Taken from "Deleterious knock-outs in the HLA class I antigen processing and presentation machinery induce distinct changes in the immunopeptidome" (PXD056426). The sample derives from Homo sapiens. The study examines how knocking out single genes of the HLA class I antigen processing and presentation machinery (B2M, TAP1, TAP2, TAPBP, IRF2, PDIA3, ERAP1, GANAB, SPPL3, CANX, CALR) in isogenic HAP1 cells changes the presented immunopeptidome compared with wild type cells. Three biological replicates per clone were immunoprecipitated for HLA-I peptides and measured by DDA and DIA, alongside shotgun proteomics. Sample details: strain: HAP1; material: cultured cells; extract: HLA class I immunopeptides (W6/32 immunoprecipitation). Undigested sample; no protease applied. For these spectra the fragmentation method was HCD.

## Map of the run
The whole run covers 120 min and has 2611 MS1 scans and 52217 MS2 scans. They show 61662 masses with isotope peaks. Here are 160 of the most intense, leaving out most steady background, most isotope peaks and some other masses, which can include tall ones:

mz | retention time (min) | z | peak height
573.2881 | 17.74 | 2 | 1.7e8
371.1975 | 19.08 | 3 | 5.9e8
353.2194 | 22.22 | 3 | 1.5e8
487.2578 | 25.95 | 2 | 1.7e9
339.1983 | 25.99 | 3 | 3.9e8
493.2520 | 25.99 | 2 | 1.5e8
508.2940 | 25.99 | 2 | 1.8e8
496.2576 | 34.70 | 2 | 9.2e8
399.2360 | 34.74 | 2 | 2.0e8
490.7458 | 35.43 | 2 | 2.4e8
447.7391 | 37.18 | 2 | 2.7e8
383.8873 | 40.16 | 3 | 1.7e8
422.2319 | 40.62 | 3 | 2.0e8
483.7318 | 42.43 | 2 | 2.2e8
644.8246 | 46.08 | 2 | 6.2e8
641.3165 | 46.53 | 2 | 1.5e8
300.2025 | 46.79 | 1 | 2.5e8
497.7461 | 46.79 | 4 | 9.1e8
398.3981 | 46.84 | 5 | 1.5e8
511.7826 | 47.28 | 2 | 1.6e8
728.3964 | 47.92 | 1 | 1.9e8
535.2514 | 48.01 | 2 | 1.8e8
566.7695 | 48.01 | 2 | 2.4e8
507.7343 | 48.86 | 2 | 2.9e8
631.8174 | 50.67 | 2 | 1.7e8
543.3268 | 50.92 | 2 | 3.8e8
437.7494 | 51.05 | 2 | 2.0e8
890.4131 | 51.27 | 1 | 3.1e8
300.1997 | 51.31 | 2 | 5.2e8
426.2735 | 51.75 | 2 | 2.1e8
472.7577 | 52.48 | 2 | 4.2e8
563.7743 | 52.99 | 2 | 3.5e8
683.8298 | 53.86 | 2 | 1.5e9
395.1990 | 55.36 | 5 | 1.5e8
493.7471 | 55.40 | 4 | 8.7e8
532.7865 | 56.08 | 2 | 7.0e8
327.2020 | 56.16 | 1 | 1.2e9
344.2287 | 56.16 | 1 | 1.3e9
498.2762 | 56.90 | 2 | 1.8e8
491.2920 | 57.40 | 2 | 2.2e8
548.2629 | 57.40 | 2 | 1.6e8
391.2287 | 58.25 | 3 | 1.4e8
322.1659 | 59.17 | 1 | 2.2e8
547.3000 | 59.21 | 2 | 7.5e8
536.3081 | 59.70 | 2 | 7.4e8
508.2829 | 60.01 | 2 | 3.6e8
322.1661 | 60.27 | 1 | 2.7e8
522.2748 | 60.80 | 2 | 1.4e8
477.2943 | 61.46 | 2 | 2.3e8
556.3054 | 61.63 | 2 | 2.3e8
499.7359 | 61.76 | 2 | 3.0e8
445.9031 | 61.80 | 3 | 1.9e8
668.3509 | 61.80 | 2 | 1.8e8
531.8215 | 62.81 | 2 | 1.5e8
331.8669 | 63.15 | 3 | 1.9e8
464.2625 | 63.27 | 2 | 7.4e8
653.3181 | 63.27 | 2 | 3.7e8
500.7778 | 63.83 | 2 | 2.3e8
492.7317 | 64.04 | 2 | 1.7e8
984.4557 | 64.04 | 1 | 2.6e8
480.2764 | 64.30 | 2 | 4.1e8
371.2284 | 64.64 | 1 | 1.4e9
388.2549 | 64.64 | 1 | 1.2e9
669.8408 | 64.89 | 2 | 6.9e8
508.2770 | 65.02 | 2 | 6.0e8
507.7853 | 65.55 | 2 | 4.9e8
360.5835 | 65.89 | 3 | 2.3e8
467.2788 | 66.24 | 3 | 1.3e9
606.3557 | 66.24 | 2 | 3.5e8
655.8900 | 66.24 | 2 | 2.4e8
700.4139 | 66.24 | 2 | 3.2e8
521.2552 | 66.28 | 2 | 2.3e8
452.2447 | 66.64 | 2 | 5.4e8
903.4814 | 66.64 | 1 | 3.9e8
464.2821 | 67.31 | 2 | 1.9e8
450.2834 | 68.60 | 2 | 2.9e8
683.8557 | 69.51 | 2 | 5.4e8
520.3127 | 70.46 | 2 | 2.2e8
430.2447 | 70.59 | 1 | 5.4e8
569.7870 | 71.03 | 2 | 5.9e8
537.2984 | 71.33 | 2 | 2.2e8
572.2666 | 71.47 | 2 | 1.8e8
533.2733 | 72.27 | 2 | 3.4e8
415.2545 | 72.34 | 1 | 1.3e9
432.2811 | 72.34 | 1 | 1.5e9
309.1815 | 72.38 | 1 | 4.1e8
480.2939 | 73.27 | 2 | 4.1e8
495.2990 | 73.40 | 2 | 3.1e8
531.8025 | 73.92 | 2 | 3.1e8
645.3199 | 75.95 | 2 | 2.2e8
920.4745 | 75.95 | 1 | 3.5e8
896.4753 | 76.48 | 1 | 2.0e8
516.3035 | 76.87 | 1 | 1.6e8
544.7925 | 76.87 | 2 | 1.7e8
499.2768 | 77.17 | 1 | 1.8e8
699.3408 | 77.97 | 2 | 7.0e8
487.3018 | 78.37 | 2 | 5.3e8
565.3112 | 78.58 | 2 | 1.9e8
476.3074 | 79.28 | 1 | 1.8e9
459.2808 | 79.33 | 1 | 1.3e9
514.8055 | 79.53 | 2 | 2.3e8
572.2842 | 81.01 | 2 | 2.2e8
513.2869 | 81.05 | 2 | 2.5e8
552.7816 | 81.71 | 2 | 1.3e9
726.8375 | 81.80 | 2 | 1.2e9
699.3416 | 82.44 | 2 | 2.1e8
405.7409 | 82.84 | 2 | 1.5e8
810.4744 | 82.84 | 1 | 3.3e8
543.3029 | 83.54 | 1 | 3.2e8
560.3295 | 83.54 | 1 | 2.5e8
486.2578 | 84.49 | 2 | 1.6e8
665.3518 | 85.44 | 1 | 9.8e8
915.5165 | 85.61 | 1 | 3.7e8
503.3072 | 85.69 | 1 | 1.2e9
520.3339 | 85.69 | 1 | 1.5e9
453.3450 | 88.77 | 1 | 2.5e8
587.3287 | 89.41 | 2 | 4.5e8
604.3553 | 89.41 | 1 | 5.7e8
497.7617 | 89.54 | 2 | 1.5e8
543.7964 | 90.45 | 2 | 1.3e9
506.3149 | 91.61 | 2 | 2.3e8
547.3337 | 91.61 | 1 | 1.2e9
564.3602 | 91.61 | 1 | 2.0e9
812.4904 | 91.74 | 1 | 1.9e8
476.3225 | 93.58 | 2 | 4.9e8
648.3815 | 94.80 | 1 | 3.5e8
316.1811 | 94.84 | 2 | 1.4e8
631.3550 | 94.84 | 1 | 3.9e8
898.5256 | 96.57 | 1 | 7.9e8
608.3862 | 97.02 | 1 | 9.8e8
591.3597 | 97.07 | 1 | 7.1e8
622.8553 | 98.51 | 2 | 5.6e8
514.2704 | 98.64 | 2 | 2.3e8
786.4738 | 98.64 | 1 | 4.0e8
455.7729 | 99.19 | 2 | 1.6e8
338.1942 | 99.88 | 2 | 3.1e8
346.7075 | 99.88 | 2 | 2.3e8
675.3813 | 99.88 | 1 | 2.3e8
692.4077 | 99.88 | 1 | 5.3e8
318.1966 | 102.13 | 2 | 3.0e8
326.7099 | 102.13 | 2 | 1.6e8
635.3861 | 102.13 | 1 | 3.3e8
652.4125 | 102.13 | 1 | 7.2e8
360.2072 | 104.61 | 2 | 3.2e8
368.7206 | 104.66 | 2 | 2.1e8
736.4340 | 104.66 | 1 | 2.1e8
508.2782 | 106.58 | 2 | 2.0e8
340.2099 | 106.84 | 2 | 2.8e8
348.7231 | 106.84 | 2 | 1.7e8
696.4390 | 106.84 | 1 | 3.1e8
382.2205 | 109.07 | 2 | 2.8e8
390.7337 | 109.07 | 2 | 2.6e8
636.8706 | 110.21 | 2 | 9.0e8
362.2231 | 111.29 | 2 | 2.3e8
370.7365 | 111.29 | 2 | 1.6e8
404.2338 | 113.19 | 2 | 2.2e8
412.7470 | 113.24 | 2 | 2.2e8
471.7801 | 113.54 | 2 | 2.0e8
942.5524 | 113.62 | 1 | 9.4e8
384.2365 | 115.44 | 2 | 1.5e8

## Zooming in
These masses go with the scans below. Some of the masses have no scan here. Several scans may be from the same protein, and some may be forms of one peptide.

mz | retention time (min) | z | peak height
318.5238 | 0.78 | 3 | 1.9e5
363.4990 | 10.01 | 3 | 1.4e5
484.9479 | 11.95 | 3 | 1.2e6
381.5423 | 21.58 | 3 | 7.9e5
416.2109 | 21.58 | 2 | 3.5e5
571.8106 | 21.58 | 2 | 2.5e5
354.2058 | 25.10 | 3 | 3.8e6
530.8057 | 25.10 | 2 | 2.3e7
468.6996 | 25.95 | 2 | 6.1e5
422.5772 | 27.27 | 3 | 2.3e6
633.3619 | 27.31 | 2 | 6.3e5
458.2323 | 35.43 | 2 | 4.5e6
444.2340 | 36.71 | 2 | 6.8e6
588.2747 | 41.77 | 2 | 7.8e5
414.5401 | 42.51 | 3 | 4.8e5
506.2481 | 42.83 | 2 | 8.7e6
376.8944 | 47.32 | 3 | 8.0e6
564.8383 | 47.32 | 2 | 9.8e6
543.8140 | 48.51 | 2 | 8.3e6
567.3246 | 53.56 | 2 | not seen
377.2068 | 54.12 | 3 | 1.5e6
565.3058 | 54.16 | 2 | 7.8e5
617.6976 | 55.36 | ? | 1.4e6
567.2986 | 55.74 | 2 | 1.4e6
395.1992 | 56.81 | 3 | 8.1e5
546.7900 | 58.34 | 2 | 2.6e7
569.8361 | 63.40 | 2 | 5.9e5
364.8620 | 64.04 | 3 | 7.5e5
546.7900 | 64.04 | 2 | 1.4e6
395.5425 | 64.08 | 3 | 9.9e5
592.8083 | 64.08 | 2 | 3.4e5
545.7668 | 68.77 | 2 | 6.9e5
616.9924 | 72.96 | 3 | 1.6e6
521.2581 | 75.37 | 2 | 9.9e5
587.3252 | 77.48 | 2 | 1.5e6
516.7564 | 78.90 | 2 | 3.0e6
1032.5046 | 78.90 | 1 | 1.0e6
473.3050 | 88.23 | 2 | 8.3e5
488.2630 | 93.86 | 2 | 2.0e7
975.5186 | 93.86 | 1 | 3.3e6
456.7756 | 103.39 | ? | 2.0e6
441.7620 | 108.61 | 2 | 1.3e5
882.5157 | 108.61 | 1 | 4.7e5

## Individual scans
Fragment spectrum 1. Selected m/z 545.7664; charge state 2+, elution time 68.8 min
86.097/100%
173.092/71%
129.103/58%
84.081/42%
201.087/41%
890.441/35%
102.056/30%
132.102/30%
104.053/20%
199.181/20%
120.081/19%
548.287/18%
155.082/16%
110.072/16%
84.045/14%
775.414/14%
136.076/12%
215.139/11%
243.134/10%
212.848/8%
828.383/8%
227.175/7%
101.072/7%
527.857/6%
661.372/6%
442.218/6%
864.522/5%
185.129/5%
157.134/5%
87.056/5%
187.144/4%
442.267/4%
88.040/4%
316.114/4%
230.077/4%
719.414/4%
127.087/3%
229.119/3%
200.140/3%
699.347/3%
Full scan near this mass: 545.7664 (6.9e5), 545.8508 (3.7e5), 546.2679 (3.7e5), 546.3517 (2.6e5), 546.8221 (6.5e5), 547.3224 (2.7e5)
Plausible peptides:
* AEDNIREML: 0.99
Matched peaks:
ion	m/z
imm. E-H2O	84.045
imm. L/I	86.097
imm. N	87.056
imm. D	88.040
imm. E	102.056
imm. M	104.053
y1+	132.102
a2+	173.092
b2+	201.087
internal DN	230.077
b3+	316.114
y4+	548.287
y5+	661.372
b6+	699.347
y6+	775.414
b7+	828.383
y7+	890.441

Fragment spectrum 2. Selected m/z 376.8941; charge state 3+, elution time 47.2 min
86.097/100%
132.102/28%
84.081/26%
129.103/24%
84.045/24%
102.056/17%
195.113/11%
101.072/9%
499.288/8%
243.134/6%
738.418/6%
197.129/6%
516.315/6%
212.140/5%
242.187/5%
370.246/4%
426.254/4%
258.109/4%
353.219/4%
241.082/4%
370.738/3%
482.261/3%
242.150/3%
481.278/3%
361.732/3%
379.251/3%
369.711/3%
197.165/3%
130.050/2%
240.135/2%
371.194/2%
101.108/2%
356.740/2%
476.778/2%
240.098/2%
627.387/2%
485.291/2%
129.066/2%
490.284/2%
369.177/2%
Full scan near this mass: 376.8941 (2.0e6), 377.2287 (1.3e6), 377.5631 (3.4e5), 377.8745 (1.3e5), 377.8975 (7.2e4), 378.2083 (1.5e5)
Plausible peptides:
* KLQEKIQEL: 0.99
Matched peaks:
ion	m/z
imm. E-H2O	84.045
imm. K-NH3	84.081
imm. L/I	86.097
imm. Q	101.072
a1+	101.108
imm. E	102.056
y1+	132.102
internal QE-H2O	240.098
internal LQ	242.150
b2+	242.187
y2-H2O+	243.134
internal QE	258.109
b3-NH3+	353.219
b6-H2O++	361.732
b3+	370.246
b6++	370.738
y3-H2O+	371.194
b7-NH3++	426.254
b4-H2O+	481.278
b4-NH3+	482.261
b8-H2O++	490.284
b4+	499.288
b5+	627.387

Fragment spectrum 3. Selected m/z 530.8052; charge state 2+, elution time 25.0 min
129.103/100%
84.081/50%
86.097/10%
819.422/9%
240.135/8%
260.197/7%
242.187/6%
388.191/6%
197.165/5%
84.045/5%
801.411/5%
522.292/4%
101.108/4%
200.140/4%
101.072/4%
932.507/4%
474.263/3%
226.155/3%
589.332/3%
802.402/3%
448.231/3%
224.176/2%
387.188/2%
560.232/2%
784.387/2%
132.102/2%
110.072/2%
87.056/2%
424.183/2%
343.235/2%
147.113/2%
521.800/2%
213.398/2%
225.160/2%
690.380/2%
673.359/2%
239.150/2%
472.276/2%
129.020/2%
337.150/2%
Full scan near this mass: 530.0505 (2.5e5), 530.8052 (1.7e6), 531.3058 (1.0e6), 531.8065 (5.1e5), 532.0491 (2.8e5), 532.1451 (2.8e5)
Plausible peptides:
* KLTESNQKL: 0.99
Matched peaks:
ion	m/z
imm. E-H2O	84.045
imm. K-NH3	84.081
imm. L/I	86.097
imm. N	87.056
imm. Q	101.072
a1+	101.108
y1+	132.102
b2-H2O+	224.176
b2-NH3+	225.160
b2+	242.187
y2+	260.197
b3+	343.235
b4+	472.276
precursor-H2O++	521.800
precursor-NH3++	522.292
y5+	589.332
b6+	673.359
b7-NH3+	784.387
b7+	801.411
y7-NH3+	802.402
y7+	819.422
y8+	932.507

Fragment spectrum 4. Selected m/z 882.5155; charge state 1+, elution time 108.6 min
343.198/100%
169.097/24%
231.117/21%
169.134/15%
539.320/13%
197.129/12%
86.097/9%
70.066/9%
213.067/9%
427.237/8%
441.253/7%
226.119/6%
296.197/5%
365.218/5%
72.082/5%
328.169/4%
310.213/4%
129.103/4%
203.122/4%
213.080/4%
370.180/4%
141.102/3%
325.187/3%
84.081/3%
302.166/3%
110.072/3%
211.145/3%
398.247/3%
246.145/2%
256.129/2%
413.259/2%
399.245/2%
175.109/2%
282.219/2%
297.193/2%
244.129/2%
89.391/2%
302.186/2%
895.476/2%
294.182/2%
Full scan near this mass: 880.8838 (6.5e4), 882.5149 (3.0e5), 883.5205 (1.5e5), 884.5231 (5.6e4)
Plausible peptides:
* VMIPVPAGV: 0.98
Matched peaks:
ion	m/z
imm. P	70.066
imm. V	72.082
imm. L/I	86.097
internal PA-CO	141.102
internal PA	169.097
internal PV-CO	169.134
y2+	175.109
internal PV	197.129
a2+	203.122
internal IP	211.145
internal PAG	226.119
b2+	231.117
y3+	246.145
internal PVP	294.182
internal IPV	310.213
y4-H2O+	325.187
y4+	343.198
internal PVPA	365.218
a4+	413.259
b4+	441.253
y6+	539.320

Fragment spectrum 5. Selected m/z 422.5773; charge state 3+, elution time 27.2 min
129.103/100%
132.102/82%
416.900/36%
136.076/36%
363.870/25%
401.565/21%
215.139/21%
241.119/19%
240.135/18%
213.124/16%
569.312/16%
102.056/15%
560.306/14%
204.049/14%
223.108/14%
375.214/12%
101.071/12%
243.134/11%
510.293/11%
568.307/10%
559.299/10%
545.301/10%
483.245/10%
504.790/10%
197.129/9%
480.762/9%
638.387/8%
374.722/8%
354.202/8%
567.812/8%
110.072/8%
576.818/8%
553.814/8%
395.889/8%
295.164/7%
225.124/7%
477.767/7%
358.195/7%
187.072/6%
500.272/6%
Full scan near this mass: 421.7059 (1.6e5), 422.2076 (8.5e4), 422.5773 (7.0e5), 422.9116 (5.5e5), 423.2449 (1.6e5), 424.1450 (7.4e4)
Plausible peptides:
* KELEQKKSYL: 0.99
Matched peaks:
ion	m/z
imm. Q	101.071
imm. E	102.056
y1+	132.102
imm. Y	136.076
internal EL-CO	215.139
internal EL-H2O	225.124
b2-H2O+	240.135
b2-NH3+	241.119
internal EL	243.134
y2+	295.164
b3-NH3+	354.202
y6-H2O++	374.722
y6-NH3++	375.214
precursor-NH3+++	416.900
b8-NH3++	477.767
b4-NH3+	483.245
b4+	500.272
y8++	504.790
y4+	510.293
b9-NH3++	559.299
y9-H2O++	560.306
b9++	567.812
y9++	569.312
y5+	638.387

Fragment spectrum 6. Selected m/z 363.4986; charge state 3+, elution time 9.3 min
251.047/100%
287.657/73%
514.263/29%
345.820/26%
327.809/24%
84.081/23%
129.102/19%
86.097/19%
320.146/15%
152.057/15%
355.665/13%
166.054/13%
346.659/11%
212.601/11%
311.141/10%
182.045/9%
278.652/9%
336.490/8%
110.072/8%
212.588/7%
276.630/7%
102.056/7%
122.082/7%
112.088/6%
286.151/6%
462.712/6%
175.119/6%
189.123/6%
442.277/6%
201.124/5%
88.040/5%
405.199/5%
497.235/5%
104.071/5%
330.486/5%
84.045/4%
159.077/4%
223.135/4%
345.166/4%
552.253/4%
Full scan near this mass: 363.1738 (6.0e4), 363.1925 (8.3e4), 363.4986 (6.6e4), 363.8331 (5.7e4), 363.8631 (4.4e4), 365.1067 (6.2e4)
Plausible peptides:
* REEHSAVNM(+15.99): 0.99
Matched peaks:
ion	m/z
imm. E-H2O	84.045
imm. E	102.056
imm. H	110.072
imm. R-NH3	112.088
y1+	166.054
b4++	276.630
b2+	286.151
b5-H2O++	311.141
b5++	320.146
b6-H2O++	346.659
b6++	355.665
b7++	405.199
b4+	552.253

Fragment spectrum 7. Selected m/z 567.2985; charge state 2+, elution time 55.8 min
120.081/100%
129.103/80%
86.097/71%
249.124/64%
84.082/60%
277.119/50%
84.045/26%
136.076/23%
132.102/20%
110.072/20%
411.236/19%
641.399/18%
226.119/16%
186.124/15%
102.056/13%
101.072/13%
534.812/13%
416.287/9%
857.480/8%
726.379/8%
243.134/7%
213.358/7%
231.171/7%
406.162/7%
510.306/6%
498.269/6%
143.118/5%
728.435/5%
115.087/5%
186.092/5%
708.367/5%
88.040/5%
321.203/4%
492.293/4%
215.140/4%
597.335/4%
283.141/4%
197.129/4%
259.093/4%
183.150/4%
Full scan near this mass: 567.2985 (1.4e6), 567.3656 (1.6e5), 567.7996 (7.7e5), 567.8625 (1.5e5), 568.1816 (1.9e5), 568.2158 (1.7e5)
Plausible peptides:
* FEESPQGKVL: 0.99
Matched peaks:
ion	m/z
imm. E-H2O	84.045
imm. K-NH3	84.082
imm. L/I	86.097
imm. Q	101.072
imm. E	102.056
imm. F	120.081
y1+	132.102
internal GK	186.124
internal PQ	226.119
y2+	231.171
a2+	249.124
internal EE	259.093
b2+	277.119
internal PQG	283.141
y6++	321.203
b3+	406.162
internal PQGK	411.236
y4+	416.287
internal PQGKV	510.306
y6+	641.399
y7+	728.435
y8+	857.480

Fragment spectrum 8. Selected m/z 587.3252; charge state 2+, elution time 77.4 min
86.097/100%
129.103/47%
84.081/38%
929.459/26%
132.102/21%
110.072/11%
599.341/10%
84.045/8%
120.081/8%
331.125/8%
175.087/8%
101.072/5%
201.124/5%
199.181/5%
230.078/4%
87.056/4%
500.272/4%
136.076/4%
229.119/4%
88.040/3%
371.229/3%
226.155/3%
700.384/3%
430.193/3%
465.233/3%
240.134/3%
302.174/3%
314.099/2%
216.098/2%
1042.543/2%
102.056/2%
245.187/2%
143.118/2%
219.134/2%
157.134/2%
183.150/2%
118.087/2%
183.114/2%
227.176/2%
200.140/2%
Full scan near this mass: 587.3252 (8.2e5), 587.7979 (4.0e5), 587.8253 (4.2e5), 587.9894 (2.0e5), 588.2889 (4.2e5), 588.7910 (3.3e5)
Plausible peptides:
* KELEVTNDII: 0.99
Matched peaks:
ion	m/z
imm. E-H2O	84.045
imm. K-NH3	84.081
imm. L/I	86.097
imm. N	87.056
imm. D	88.040
imm. E	102.056
y1+	132.102
internal VT-H2O	183.114
internal VT	201.124
internal TN	216.098
y2-H2O+	227.176
internal EV	229.119
internal ND	230.078
b2-H2O+	240.134
y2+	245.187
internal TND	331.125
b3+	371.229
internal VTND	430.193
b8++	465.233
b4+	500.272
b5+	599.341
b6+	700.384
b8+	929.459
b9+	1042.543

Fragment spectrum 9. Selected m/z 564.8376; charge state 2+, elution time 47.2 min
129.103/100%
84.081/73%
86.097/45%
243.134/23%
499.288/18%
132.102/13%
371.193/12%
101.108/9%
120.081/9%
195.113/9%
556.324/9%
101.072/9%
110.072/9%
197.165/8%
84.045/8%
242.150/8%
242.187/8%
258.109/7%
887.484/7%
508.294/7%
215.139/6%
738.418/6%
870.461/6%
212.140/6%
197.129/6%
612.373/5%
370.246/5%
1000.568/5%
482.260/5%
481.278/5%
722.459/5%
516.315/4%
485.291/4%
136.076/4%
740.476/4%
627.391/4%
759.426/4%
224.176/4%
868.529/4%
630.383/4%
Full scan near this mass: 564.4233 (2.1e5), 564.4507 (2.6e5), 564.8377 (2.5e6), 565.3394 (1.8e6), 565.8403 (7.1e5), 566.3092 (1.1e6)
Same neutral mass as scan 2, at another charge and at about the same time. The peaks in common include scan 2's b2+, b3+, b4+ and y1+.
Plausible peptides:
* KLQEKIQEL: 0.99
Matched peaks:
ion	m/z
imm. E-H2O	84.045
imm. K-NH3	84.081
imm. L/I	86.097
imm. Q	101.072
a1+	101.108
y1+	132.102
b2-H2O+	224.176
internal LQ	242.150
b2+	242.187
y2-H2O+	243.134
internal QE	258.109
b3+	370.246
y3-H2O+	371.193
b4-H2O+	481.278
b4-NH3+	482.260
b4+	499.288
precursor-NH3++	556.324
y5-H2O+	612.373
y5+	630.383
b6-H2O+	722.459
y6+	759.426
b7+	868.529
y7-NH3+	870.461
y7+	887.484
y8+	1000.568

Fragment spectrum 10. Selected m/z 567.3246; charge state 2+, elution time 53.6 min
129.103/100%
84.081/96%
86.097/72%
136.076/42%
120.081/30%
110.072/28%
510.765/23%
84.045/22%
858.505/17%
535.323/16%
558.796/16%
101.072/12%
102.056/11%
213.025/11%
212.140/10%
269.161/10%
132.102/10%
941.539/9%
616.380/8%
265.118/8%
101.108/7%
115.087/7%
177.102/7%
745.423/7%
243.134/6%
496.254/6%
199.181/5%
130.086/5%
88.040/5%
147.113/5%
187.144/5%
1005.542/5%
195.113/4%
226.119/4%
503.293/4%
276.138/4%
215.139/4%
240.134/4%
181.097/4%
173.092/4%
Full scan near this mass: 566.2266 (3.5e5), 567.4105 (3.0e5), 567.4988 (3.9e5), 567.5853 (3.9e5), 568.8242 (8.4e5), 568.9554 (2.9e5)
Plausible peptides:
* KM(+15.99)LELTNRL: 0.99
Matched peaks:
ion	m/z
imm. E-H2O	84.045
imm. K-NH3	84.081
imm. L/I	86.097
a1+	101.108
imm. E	102.056
y1+	132.102
b2-CH4SO+	212.140
b2+	276.138
y4+	503.293
precursor-CH4SO++	535.323
y5+	616.380
y6+	745.423
y7+	858.505
y8-CH4SO+	941.539
y8+	1005.542

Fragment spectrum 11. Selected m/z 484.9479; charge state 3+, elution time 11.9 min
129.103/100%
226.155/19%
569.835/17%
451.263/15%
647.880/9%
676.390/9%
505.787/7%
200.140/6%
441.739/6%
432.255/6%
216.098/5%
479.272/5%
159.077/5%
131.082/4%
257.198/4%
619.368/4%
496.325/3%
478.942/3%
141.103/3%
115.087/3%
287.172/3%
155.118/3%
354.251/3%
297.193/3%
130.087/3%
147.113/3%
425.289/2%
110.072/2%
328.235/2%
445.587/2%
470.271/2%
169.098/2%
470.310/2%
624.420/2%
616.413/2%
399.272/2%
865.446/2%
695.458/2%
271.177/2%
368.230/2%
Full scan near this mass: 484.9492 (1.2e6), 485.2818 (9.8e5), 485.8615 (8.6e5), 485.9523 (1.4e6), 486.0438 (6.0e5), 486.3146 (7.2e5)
Plausible peptides:
* TGGVKKPHRYRPG: 0.99
Matched peaks:
ion	m/z
imm. H	110.072
a2+	131.082
b2+	159.077
b3+	216.098
internal KKP	354.251
y11+++	432.255
y7++	441.739
y12+++	451.263
precursor-H2O+++	478.942
precursor-NH3+++	479.272
y8++	505.787
y9++	569.835
y10++	619.368
y11++	647.880
y12++	676.390
y7-NH3+	865.446

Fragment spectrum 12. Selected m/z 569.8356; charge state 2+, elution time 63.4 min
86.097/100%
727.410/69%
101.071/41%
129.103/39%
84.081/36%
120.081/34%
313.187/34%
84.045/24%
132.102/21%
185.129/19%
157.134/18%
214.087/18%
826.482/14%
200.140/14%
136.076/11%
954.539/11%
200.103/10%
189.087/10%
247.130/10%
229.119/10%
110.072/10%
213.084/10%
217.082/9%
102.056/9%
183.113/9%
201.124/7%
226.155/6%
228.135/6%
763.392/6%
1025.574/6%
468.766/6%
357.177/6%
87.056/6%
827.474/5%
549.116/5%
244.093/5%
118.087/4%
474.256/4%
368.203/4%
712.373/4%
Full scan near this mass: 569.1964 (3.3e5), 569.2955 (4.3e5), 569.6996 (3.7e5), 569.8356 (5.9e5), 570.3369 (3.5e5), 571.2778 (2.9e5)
Plausible peptides:
* IAQVPRPGTSL: 0.99
Matched peaks:
ion	m/z
imm. Q-NH3	84.045
imm. L/I	86.097
imm. Q	101.071
y1+	132.102
a2+	157.134
b2+	185.129
internal TS	189.087
internal AQ	200.103
internal QV-CO	200.140
y2-H2O+	201.124
internal QV	228.135
b3+	313.187
y9-H2O++	468.766
y5+	474.256
y7+	727.410
y8+	826.482
y9+	954.539
y10+	1025.574

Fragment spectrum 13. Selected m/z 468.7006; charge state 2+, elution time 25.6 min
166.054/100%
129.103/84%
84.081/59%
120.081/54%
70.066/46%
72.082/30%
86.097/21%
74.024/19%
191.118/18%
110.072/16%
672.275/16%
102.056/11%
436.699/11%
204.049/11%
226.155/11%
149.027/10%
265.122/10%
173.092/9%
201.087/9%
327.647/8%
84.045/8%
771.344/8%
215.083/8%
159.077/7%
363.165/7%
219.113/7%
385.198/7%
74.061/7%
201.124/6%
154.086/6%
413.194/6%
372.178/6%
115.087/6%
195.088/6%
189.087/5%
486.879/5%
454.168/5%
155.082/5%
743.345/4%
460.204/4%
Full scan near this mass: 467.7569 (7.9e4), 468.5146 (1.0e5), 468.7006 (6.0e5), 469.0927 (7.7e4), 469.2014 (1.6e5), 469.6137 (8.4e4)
Plausible peptides:
* FAGHSGDVM(+15.99): 0.99
Matched peaks:
ion	m/z
imm. V	72.082
y1-CH4SO+	102.056
imm. H	110.072
imm. F	120.081
y1+	166.054
a2+	191.118
y2-CH4SO+	201.124
b2+	219.113
y2+	265.122
a4+	385.198
b4+	413.194
precursor-CH4SO++	436.699
y5-CH4SO+	460.204
b7+	672.275
a8+	743.345
b8+	771.344

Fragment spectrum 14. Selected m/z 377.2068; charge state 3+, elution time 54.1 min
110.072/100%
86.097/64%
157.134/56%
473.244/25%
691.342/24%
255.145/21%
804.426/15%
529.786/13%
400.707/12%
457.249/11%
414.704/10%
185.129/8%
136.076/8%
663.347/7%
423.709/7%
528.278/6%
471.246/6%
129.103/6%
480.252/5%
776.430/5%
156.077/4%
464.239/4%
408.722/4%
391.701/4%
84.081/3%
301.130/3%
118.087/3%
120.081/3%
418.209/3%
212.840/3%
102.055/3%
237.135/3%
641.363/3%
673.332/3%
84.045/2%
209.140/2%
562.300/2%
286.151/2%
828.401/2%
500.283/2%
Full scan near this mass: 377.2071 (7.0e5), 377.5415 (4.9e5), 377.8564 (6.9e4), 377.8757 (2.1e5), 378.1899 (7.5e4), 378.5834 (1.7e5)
Plausible peptides:
* ALERELYHV: 0.98
Matched peaks:
ion	m/z
imm. E-H2O	84.045
imm. L/I	86.097
imm. E	102.055
imm. H	110.072
y1+	118.087
imm. Y	136.076
a2+	157.134
b2+	185.129
y2-H2O+	237.135
y2+	255.145
internal ER	286.151
internal YH	301.130
y6++	408.722
y3+	418.209
y7-H2O++	464.239
y7++	473.244
internal LERE	528.278
y8++	529.786
internal RELY	562.300

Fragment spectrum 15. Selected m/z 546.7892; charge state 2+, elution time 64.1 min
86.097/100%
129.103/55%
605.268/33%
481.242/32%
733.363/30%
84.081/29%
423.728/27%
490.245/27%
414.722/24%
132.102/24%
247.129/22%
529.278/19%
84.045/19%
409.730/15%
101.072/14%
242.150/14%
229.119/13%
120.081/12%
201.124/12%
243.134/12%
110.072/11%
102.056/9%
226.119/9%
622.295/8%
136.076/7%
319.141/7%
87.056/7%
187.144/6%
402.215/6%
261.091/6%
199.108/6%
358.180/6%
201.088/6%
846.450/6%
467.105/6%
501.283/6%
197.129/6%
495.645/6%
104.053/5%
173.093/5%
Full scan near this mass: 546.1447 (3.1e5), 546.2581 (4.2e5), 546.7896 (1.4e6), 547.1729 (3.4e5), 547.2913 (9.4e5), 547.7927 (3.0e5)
Plausible peptides:
* REGFDKIDL: 0.99
Matched peaks:
ion	m/z
imm. E-H2O	84.045
imm. K-NH3	84.081
imm. L/I	86.097
imm. E	102.056
imm. F	120.081
y1+	132.102
y2-H2O+	229.119
y2+	247.129
b6-H2O++	358.180
b7-H2O++	414.722
b7++	423.728
b8++	481.242
b4+	490.245
b5+	605.268
b6+	733.363
b7+	846.450

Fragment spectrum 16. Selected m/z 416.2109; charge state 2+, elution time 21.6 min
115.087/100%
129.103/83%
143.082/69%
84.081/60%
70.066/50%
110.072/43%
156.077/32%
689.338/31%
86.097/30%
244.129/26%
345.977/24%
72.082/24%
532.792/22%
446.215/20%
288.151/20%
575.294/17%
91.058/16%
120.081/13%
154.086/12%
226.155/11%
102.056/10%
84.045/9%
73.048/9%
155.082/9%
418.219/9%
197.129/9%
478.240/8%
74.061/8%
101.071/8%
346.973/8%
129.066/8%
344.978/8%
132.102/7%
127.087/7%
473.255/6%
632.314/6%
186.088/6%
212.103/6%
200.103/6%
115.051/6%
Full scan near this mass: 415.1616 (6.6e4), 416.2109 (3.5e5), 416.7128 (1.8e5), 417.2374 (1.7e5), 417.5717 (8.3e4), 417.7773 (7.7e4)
Plausible peptides:
* AAGGPPHPQ: 0.99
Matched peaks:
ion	m/z
imm. P	70.066
imm. Q-NH3	84.045
imm. Q	101.071
imm. H	110.072
internal GG	115.051
a2+	115.087
internal GP-CO	127.087
y1-H2O+	129.066
b2+	143.082
internal GP	155.082
internal AGG	186.088
b3+	200.103
internal GGP	212.103
y2+	244.129
y5++	288.151
y4+	478.240
y5+	575.294
y6+	632.314
y7+	689.338

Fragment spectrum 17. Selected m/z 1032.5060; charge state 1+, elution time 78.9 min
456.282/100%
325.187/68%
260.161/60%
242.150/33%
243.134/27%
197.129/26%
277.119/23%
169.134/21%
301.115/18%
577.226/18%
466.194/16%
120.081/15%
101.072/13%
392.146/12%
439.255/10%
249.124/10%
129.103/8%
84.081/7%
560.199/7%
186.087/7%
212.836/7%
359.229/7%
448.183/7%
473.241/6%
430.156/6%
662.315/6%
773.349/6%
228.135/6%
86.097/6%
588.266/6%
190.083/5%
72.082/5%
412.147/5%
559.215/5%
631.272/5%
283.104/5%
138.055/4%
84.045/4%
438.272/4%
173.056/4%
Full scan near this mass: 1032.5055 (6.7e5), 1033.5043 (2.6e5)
Plausible peptides:
* FEDGQPVQL: 0.99
Matched peaks:
ion	m/z
imm. V	72.082
imm. E-H2O	84.045
imm. L/I	86.097
imm. Q	101.072
imm. F	120.081
internal PV-CO	169.134
internal DG	173.056
internal GQ	186.087
internal PV	197.129
internal VQ	228.135
y2-H2O+	242.150
a2+	249.124
y2+	260.161
b2+	277.119
internal DGQ	301.115
internal QPV	325.187
y3+	359.229
b3+	392.146
internal EDGQ	430.156
y4-H2O+	438.272
y4-NH3+	439.255
y4+	456.282
b5-H2O+	559.215
b5-NH3+	560.199
b5+	577.226
b7+	773.349

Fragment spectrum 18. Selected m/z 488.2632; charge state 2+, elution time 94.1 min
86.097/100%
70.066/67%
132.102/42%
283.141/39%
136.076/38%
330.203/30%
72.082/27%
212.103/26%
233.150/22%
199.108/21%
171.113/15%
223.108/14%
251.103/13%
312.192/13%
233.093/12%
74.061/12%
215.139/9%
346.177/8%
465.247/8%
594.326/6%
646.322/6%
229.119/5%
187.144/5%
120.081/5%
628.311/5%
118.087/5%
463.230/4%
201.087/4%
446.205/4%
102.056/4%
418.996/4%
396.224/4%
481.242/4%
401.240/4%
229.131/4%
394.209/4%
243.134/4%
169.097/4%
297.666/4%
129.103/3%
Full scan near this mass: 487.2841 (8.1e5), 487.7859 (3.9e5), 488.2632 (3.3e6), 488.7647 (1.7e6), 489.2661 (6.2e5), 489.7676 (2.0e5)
Plausible peptides:
* YSLPNAPTL: 0.99
Matched peaks:
ion	m/z
imm. P	70.066
imm. T	74.061
imm. L/I	86.097
y1+	132.102
imm. Y	136.076
internal AP	169.097
internal PT-CO	171.113
internal PT	199.108
internal PN	212.103
y2-H2O+	215.139
a2+	223.108
b2-H2O+	233.093
y2+	233.150
b2+	251.103
internal PNA	283.141
y3-H2O+	312.192
y3+	330.203
b3-H2O+	346.177
internal LPNA	396.224
y4+	401.240
internal PNAPT	481.242
y6-H2O+	594.326
b6-H2O+	628.311
b6+	646.322

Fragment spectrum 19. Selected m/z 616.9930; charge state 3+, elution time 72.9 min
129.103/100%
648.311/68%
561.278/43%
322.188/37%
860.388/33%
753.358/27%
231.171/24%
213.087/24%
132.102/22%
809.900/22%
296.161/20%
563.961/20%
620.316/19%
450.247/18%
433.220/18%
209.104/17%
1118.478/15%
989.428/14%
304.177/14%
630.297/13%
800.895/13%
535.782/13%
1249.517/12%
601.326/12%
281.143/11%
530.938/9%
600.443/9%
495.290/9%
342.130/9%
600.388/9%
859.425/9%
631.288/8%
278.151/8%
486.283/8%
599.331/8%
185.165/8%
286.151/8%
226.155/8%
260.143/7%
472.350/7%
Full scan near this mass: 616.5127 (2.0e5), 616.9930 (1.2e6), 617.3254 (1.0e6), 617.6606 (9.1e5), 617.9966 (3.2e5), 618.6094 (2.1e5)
Plausible peptides:
* REFQSPDEEMKKIVL: 0.99
Matched peaks:
ion	m/z
y1+	132.102
internal PD	213.087
y2+	231.171
internal MK	260.143
b4++	281.143
b2+	286.151
internal PDE	342.130
b3+	433.220
y4+	472.350
y8-H2O++	486.283
y8++	495.290
b4+	561.278
y5+	600.443
y10++	601.326
a5+	620.316
b5-H2O+	630.297
b5-NH3+	631.288
b5+	648.311
b12++	753.358
b13-H2O++	800.895
b13++	809.900
b14++	859.425
b7+	860.388
b8+	989.428
b9+	1118.478
b10+	1249.517

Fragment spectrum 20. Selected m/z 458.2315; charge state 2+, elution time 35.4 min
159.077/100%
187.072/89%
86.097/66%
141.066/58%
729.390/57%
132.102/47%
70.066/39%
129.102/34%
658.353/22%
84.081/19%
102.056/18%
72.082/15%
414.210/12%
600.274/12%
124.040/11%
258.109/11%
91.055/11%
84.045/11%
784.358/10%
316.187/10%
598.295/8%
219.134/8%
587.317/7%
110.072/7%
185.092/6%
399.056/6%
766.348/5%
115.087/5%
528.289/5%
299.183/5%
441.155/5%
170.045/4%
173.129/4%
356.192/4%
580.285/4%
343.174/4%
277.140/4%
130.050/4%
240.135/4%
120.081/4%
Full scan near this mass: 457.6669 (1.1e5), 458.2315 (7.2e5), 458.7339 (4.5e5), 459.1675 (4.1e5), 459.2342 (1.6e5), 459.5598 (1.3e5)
Plausible peptides:
* GEAARDPSL: 0.99
Matched peaks:
ion	m/z
imm. P	70.066
imm. E-H2O	84.045
imm. L/I	86.097
imm. E	102.056
y1+	132.102
a2+	159.077
internal PS	185.092
b2+	187.072
y2+	219.134
b3+	258.109
internal AAR	299.183
y3+	316.187
internal ARD	343.174
y7-H2O++	356.192
internal AARD	414.210
y5+	587.317
b6+	600.274
y6+	658.353
y7+	729.390
b8-H2O+	766.348
b8+	784.358

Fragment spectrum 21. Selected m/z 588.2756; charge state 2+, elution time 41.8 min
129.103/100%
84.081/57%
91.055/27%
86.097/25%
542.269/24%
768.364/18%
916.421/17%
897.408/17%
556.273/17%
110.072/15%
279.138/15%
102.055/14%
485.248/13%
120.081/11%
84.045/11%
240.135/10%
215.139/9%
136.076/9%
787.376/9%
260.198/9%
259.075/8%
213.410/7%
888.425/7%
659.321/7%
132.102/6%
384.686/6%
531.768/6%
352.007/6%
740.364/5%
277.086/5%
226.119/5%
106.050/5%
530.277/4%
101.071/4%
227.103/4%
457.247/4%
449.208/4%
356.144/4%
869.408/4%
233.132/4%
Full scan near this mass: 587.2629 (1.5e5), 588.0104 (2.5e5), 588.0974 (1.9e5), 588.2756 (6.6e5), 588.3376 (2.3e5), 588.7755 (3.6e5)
Plausible peptides:
* REAGAGPEEM(+15.99)L: 0.99
Matched peaks:
ion	m/z
imm. E-H2O	84.045
imm. L/I	86.097
imm. E	102.055
y1+	132.102
y2-CH4SO+	215.139
internal AGP	226.119
y2+	279.138
internal PEE	356.144
b8++	384.686
b9++	449.208
b5+	485.248
b6+	542.269
precursor-CH4SO++	556.273
b8+	768.364
a9+	869.408
b9+	897.408

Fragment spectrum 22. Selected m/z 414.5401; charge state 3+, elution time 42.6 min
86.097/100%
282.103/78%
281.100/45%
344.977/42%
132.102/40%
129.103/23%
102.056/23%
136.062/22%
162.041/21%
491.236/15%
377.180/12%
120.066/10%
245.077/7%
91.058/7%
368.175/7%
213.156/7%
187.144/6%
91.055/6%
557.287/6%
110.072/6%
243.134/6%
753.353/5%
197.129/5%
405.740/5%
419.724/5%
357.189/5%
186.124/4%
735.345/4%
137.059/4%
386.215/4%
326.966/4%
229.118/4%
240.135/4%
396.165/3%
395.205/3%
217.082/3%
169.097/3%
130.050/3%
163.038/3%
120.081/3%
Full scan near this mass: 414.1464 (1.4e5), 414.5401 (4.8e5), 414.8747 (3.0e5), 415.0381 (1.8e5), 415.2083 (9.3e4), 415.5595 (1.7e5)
Plausible peptides:
* KEHQETIDEL: 0.90
Matched peaks:
ion	m/z
imm. L/I	86.097
imm. E	102.056
imm. H	110.072
y1+	132.102
b2-H2O+	240.135
y2-H2O+	243.134
b6-H2O++	368.175
b6++	377.180
b3+	395.205
b8++	491.236
b6-H2O+	735.345
b6+	753.353

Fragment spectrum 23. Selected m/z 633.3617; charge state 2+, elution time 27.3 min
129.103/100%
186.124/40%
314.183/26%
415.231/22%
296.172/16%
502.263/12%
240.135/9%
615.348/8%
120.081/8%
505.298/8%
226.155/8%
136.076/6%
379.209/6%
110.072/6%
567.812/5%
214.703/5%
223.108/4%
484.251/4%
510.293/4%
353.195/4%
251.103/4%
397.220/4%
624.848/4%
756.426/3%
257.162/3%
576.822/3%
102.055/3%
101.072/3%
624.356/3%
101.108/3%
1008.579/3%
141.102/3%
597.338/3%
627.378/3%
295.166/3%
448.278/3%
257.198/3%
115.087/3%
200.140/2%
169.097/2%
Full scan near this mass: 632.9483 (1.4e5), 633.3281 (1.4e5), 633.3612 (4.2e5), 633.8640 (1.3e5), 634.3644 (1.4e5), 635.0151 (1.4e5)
Same neutral mass as scan 5, in a different charge state and at about the same time. The peaks in common include that scan's b9++, y2+ and y4+.
Plausible peptides:
* KELEQKKSYL: 0.90
Matched peaks:
ion	m/z
imm. Q	101.072
a1+	101.108
imm. E	102.055
imm. Y	136.076
b2-H2O+	240.135
y2+	295.166
y4+	510.293
b9++	567.812
precursor-H2O++	624.356
precursor-NH3++	624.848
b6+	756.426
y8+	1008.579

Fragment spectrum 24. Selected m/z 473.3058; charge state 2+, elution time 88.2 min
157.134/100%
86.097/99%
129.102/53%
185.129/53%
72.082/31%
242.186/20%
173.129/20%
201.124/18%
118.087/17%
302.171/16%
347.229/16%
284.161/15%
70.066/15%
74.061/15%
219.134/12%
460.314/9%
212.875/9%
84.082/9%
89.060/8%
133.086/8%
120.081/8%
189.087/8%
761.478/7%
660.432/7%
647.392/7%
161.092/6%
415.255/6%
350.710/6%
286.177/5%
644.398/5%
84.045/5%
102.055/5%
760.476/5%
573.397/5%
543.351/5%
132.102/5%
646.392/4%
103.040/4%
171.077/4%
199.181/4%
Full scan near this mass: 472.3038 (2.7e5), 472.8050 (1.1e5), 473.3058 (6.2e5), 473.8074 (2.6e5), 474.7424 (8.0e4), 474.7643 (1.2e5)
Plausible peptides:
* ALTSLLKTV: 0.99
Matched peaks:
ion	m/z
imm. V	72.082
imm. T	74.061
imm. K-NH3	84.082
imm. L/I	86.097
y1+	118.087
a2+	157.134
internal TS-CO	161.092
internal TS-H2O	171.077
b2+	185.129
internal TS	189.087
y2-H2O+	201.124
y2+	219.134
internal LK	242.186
internal LTS-H2O	284.161
b3+	286.177
internal LTS	302.171
y3+	347.229
internal LTSL	415.255
y4+	460.314
y5+	573.397
y6+	660.432
y7+	761.478

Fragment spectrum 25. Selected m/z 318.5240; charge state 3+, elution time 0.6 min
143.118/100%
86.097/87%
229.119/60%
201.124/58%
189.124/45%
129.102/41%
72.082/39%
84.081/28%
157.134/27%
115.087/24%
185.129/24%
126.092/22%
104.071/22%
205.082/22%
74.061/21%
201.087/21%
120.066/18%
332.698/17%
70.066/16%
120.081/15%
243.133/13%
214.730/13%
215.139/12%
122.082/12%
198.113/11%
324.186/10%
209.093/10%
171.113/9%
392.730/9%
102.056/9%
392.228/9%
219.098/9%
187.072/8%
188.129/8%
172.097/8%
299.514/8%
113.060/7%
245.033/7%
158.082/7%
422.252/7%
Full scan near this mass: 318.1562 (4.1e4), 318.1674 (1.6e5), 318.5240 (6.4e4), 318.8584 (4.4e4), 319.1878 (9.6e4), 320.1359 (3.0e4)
Plausible peptides:
* GLNKGHKVT: 0.80
Matched peaks:
ion	m/z
imm. V	72.082
imm. T	74.061
imm. K-NH3	84.081
imm. L/I	86.097
y1-H2O+	102.056
y1+	120.066
a2+	143.118
b2+	171.113
y2-H2O+	201.124
y8+++	299.514
y7++	392.228
internal GHKV	422.252

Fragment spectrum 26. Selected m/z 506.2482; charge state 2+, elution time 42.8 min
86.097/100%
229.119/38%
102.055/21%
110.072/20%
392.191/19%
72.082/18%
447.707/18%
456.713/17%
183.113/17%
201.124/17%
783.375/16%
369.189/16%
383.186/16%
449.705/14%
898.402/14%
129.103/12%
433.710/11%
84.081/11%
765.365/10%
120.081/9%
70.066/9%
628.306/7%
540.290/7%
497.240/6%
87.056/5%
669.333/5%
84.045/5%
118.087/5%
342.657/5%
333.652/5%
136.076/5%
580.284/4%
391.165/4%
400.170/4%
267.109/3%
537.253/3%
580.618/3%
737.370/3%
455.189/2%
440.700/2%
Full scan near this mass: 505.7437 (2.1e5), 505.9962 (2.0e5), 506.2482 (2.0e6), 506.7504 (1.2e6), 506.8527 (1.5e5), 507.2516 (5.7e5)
Plausible peptides:
* LDNERHEV: 0.99
Matched peaks:
ion	m/z
imm. V	72.082
imm. E-H2O	84.045
imm. L/I	86.097
imm. N	87.056
imm. E	102.055
imm. H	110.072
y1+	118.087
a2+	201.124
b2+	229.119
internal HE	267.109
b6++	383.186
y6++	392.191
y7-H2O++	440.700
b7++	447.707
y7++	449.705
precursor-H2O++	497.240
internal NERH	537.253
y4+	540.290
b5+	628.306
y5+	669.333
a6+	737.370
b6+	765.365
y6+	783.375
y7+	898.402

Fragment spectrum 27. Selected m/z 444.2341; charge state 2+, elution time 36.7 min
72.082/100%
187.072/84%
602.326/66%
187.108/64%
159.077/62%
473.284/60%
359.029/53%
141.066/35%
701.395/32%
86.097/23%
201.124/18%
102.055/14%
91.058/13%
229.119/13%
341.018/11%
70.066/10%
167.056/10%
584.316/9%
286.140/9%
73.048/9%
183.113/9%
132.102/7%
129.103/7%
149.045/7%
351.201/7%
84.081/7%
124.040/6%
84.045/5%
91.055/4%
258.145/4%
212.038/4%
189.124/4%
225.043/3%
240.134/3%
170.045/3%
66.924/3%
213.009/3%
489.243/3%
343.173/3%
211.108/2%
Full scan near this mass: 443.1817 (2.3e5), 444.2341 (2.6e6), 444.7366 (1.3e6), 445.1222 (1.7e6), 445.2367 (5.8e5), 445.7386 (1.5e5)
Plausible peptides:
* GEVEGRAGL: 0.99
Matched peaks:
ion	m/z
imm. V	72.082
imm. E-H2O	84.045
imm. L/I	86.097
imm. E	102.055
y1+	132.102
a2+	159.077
b2+	187.072
y2+	189.124
internal EV-CO	201.124
internal EV-H2O	211.108
internal EV	229.119
a3+	258.145
b3+	286.140
internal EGR	343.173
y7++	351.201
y5+	473.284
y6-H2O+	584.316
y6+	602.326
y7+	701.395

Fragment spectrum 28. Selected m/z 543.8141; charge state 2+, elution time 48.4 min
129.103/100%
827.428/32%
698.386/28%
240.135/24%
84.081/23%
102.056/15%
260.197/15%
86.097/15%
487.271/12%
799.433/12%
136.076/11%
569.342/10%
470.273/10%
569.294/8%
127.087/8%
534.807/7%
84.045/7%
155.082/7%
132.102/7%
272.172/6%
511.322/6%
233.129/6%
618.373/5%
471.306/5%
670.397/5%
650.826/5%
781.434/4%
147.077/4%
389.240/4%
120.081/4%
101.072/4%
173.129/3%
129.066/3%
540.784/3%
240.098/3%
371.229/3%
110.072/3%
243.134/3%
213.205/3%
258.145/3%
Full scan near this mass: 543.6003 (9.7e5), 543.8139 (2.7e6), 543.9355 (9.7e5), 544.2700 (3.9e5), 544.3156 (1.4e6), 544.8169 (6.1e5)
Plausible peptides:
* RLAEVEEKL: 0.98
Matched peaks:
ion	m/z
imm. E-H2O	84.045
imm. K-NH3	84.081
imm. L/I	86.097
imm. E	102.056
y1+	132.102
y2+	260.197
y3-H2O+	371.229
y3+	389.240
b4+	470.273
precursor-H2O++	534.807
b5+	569.342
b6+	698.386
a7+	799.433
b7+	827.428

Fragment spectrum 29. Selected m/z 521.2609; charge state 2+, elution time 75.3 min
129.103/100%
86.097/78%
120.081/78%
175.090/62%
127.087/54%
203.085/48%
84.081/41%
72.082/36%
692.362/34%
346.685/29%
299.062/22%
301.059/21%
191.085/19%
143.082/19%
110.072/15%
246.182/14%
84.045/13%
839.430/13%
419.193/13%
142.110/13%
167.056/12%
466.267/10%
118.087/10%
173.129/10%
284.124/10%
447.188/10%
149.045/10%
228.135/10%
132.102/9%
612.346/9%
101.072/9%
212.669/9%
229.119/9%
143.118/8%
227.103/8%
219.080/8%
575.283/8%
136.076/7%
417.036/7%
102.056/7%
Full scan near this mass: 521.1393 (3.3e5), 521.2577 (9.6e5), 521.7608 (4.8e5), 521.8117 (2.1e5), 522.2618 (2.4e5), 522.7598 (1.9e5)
Plausible peptides:
* AMFPEGYKV: 0.99
Matched peaks:
ion	m/z
imm. V	72.082
imm. E-H2O	84.045
imm. K-NH3	84.081
imm. E	102.056
y1+	118.087
imm. F	120.081
imm. Y	136.076
a2+	175.090
b2+	203.085
y2+	246.182
internal PEG	284.124
y6++	346.685
internal PEGY	447.188
y4+	466.267
internal PEGYK	575.283
y6+	692.362
y7+	839.430

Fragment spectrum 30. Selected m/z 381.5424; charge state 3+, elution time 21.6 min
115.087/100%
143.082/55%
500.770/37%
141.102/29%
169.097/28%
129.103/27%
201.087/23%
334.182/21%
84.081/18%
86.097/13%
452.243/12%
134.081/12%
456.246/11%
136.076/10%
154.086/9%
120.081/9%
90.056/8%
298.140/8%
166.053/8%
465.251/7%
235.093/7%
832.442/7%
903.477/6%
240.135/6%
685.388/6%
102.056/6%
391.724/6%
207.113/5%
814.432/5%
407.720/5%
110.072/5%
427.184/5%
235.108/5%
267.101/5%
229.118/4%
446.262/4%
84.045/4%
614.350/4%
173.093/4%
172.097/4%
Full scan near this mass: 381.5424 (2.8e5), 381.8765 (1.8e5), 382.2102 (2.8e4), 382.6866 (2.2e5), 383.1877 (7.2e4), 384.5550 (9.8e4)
Plausible peptides:
* AAPAEEKKVEA: 0.99
Matched peaks:
ion	m/z
imm. E-H2O	84.045
imm. K-NH3	84.081
y1+	90.056
imm. E	102.056
a2+	115.087
internal AP-CO	141.102
b2+	143.082
internal AP	169.097
y2-H2O+	201.087
internal VE	229.118
b3+	240.135
internal PAE	298.140
y9+++	334.182
y7-H2O++	407.720
internal PAEE	427.184
y4+	446.262
y8++	452.243
y9++	500.770
y6-H2O+	685.388
y7-H2O+	814.432
y7+	832.442
y8+	903.477

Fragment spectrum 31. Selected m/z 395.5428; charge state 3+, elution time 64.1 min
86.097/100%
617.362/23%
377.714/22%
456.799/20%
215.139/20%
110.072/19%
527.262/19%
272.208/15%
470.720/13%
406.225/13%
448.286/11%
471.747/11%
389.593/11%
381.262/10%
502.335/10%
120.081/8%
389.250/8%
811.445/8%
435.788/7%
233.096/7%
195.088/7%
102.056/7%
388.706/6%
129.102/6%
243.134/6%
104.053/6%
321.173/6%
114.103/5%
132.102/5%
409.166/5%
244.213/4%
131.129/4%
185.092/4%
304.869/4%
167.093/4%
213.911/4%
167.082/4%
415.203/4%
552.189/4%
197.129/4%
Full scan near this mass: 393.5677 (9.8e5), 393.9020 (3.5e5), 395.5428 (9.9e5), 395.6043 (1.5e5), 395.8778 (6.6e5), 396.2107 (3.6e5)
Plausible peptides:
* LEMGHDITRL: 0.99
Matched peaks:
ion	m/z
imm. L/I	86.097
imm. E	102.056
imm. M	104.053
imm. H	110.072
y1+	132.102
internal GH-CO	167.093
internal GH	195.088
a2+	215.139
b2+	243.134
y6++	377.714
y3+	389.250
y7++	406.225
y8++	471.747
y4+	502.335
b9++	527.262
y5+	617.362
y7+	811.445

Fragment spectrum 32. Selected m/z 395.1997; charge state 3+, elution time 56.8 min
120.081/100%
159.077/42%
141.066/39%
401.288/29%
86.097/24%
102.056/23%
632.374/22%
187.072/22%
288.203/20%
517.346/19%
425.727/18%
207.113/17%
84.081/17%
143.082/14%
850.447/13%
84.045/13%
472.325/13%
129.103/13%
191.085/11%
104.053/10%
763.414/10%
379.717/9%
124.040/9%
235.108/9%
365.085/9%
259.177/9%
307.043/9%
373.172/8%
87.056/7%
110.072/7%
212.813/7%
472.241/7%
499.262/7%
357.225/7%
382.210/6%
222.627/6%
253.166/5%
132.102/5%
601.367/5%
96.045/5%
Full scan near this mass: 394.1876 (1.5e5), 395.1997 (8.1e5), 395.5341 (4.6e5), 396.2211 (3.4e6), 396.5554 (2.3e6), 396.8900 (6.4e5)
Plausible peptides:
* GEFSMDLRTK: 0.99
Matched peaks:
ion	m/z
imm. E-H2O	84.045
imm. K-NH3	84.081
imm. L/I	86.097
imm. E	102.056
imm. M	104.053
imm. F	120.081
y1-H2O+	129.103
a2+	159.077
b2+	187.072
internal FS-CO	207.113
internal FS	235.108
y4++	259.177
y6++	382.210
y7++	425.727
y8++	499.262
y4+	517.346
y5+	632.374
y6+	763.414
y7+	850.447

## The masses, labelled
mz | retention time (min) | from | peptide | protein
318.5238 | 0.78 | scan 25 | GLNKGHKVT (uncertain) | RPL36, if the peptide is right
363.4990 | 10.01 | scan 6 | REEHSAVNM(+15.99) | POLR1B
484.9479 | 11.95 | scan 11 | TGGVKKPHRYRPG | H3C15 (or a close relative)
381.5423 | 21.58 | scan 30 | AAPAEEKKVEA | RPLP1
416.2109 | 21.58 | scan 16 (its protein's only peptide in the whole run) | AAGGPPHPQ | SYN1 (rests on one peptide)
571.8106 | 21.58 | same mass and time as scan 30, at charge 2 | AAPAEEKKVEA | RPLP1
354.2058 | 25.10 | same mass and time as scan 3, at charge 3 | KLTESNQKL | PKN1
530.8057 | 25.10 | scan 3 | KLTESNQKL | PKN1
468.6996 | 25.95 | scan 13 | FAGHSGDVM(+15.99) | GNB2
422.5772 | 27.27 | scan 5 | KELEQKKSYL | PFDN1
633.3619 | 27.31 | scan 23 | KELEQKKSYL | PFDN1
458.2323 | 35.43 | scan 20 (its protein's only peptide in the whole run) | GEAARDPSL | FAM27B (rests on one peptide)
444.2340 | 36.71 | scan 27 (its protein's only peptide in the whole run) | GEVEGRAGL | ZNF407 (rests on one peptide)
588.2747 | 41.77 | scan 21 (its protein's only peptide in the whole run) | REAGAGPEEM(+15.99)L | BCL9 (rests on one peptide)
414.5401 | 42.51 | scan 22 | KEHQETIDEL | CENPE
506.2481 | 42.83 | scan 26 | LDNERHEV | PKN1
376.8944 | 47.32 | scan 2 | KLQEKIQEL | CENPE
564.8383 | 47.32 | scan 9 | KLQEKIQEL | CENPE
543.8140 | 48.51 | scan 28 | RLAEVEEKL | CENPE
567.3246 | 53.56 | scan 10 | KM(+15.99)LELTNRL | CENPE
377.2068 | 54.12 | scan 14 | ALERELYHV | POLR2A
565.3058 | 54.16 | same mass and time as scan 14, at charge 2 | ALERELYHV | POLR2A
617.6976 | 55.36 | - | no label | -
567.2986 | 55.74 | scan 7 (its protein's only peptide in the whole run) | FEESPQGKVL | RIMS2 (rests on one peptide)
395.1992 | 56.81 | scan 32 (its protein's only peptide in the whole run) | GEFSMDLRTK | PFN1 (rests on one peptide)
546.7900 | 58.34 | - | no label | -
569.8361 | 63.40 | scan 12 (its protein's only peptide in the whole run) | IAQVPRPGTSL | TTC8 (rests on one peptide)
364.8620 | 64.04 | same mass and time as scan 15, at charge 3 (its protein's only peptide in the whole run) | REGFDKIDL | NUDT6 (rests on one peptide)
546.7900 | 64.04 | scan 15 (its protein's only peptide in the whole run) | REGFDKIDL | NUDT6 (rests on one peptide)
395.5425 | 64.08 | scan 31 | LEMGHDITRL | POLR2A
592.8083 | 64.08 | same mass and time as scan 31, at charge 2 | LEMGHDITRL | POLR2A
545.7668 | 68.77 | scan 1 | AEDNIREML | PFDN1
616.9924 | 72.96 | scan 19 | REFQSPDEEMKKIVL | SF3B1
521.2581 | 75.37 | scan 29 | AMFPEGYKV | SF3B1
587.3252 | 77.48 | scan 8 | KELEVTNDII | CENPE
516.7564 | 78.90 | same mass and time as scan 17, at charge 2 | FEDGQPVQL | ZNF76
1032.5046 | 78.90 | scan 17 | FEDGQPVQL | ZNF76
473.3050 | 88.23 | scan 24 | ALTSLLKTV | AP1G1
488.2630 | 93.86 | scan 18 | YSLPNAPTL | TPGS2
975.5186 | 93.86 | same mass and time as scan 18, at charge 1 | YSLPNAPTL | TPGS2
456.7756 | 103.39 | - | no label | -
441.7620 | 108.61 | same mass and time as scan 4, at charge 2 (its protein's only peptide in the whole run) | VMIPVPAGV | DNAJA3 (rests on one peptide)
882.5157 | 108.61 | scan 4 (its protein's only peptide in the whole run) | VMIPVPAGV | DNAJA3 (rests on one peptide)

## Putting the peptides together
- Scans 1, 5 and 23: 2 peptides of Prefoldin subunit 1 (PFDN1, O60925). These scans cover residues 92-101 and 108-116 of its 122 residues.
- Scans 2, 8, 9, 10, 22 and 28: 5 peptides of Centromere-associated protein E (CENPE, Q02224). These scans cover residues 1121-1129, 1245-1254, 1570-1578, 1817-1825 and 2409-2418 of its 2701 residues.
- Scans 3 and 26: 2 peptides of Serine/threonine-protein kinase N1 (PKN1, Q16512). These scans cover residues 256-264 and 453-460 of its 942 residues.
- Scans 14 and 31: 2 peptides of DNA-directed RNA polymerase II subunit RPB1 (POLR2A, P24928). These scans cover residues 658-667 and 1377-1385 of its 1970 residues.
- Scans 19 and 29: 2 peptides of Splicing factor 3B subunit 1 (SF3B1, O75533). These scans cover residues 406-414 and 775-789 of its 1304 residues.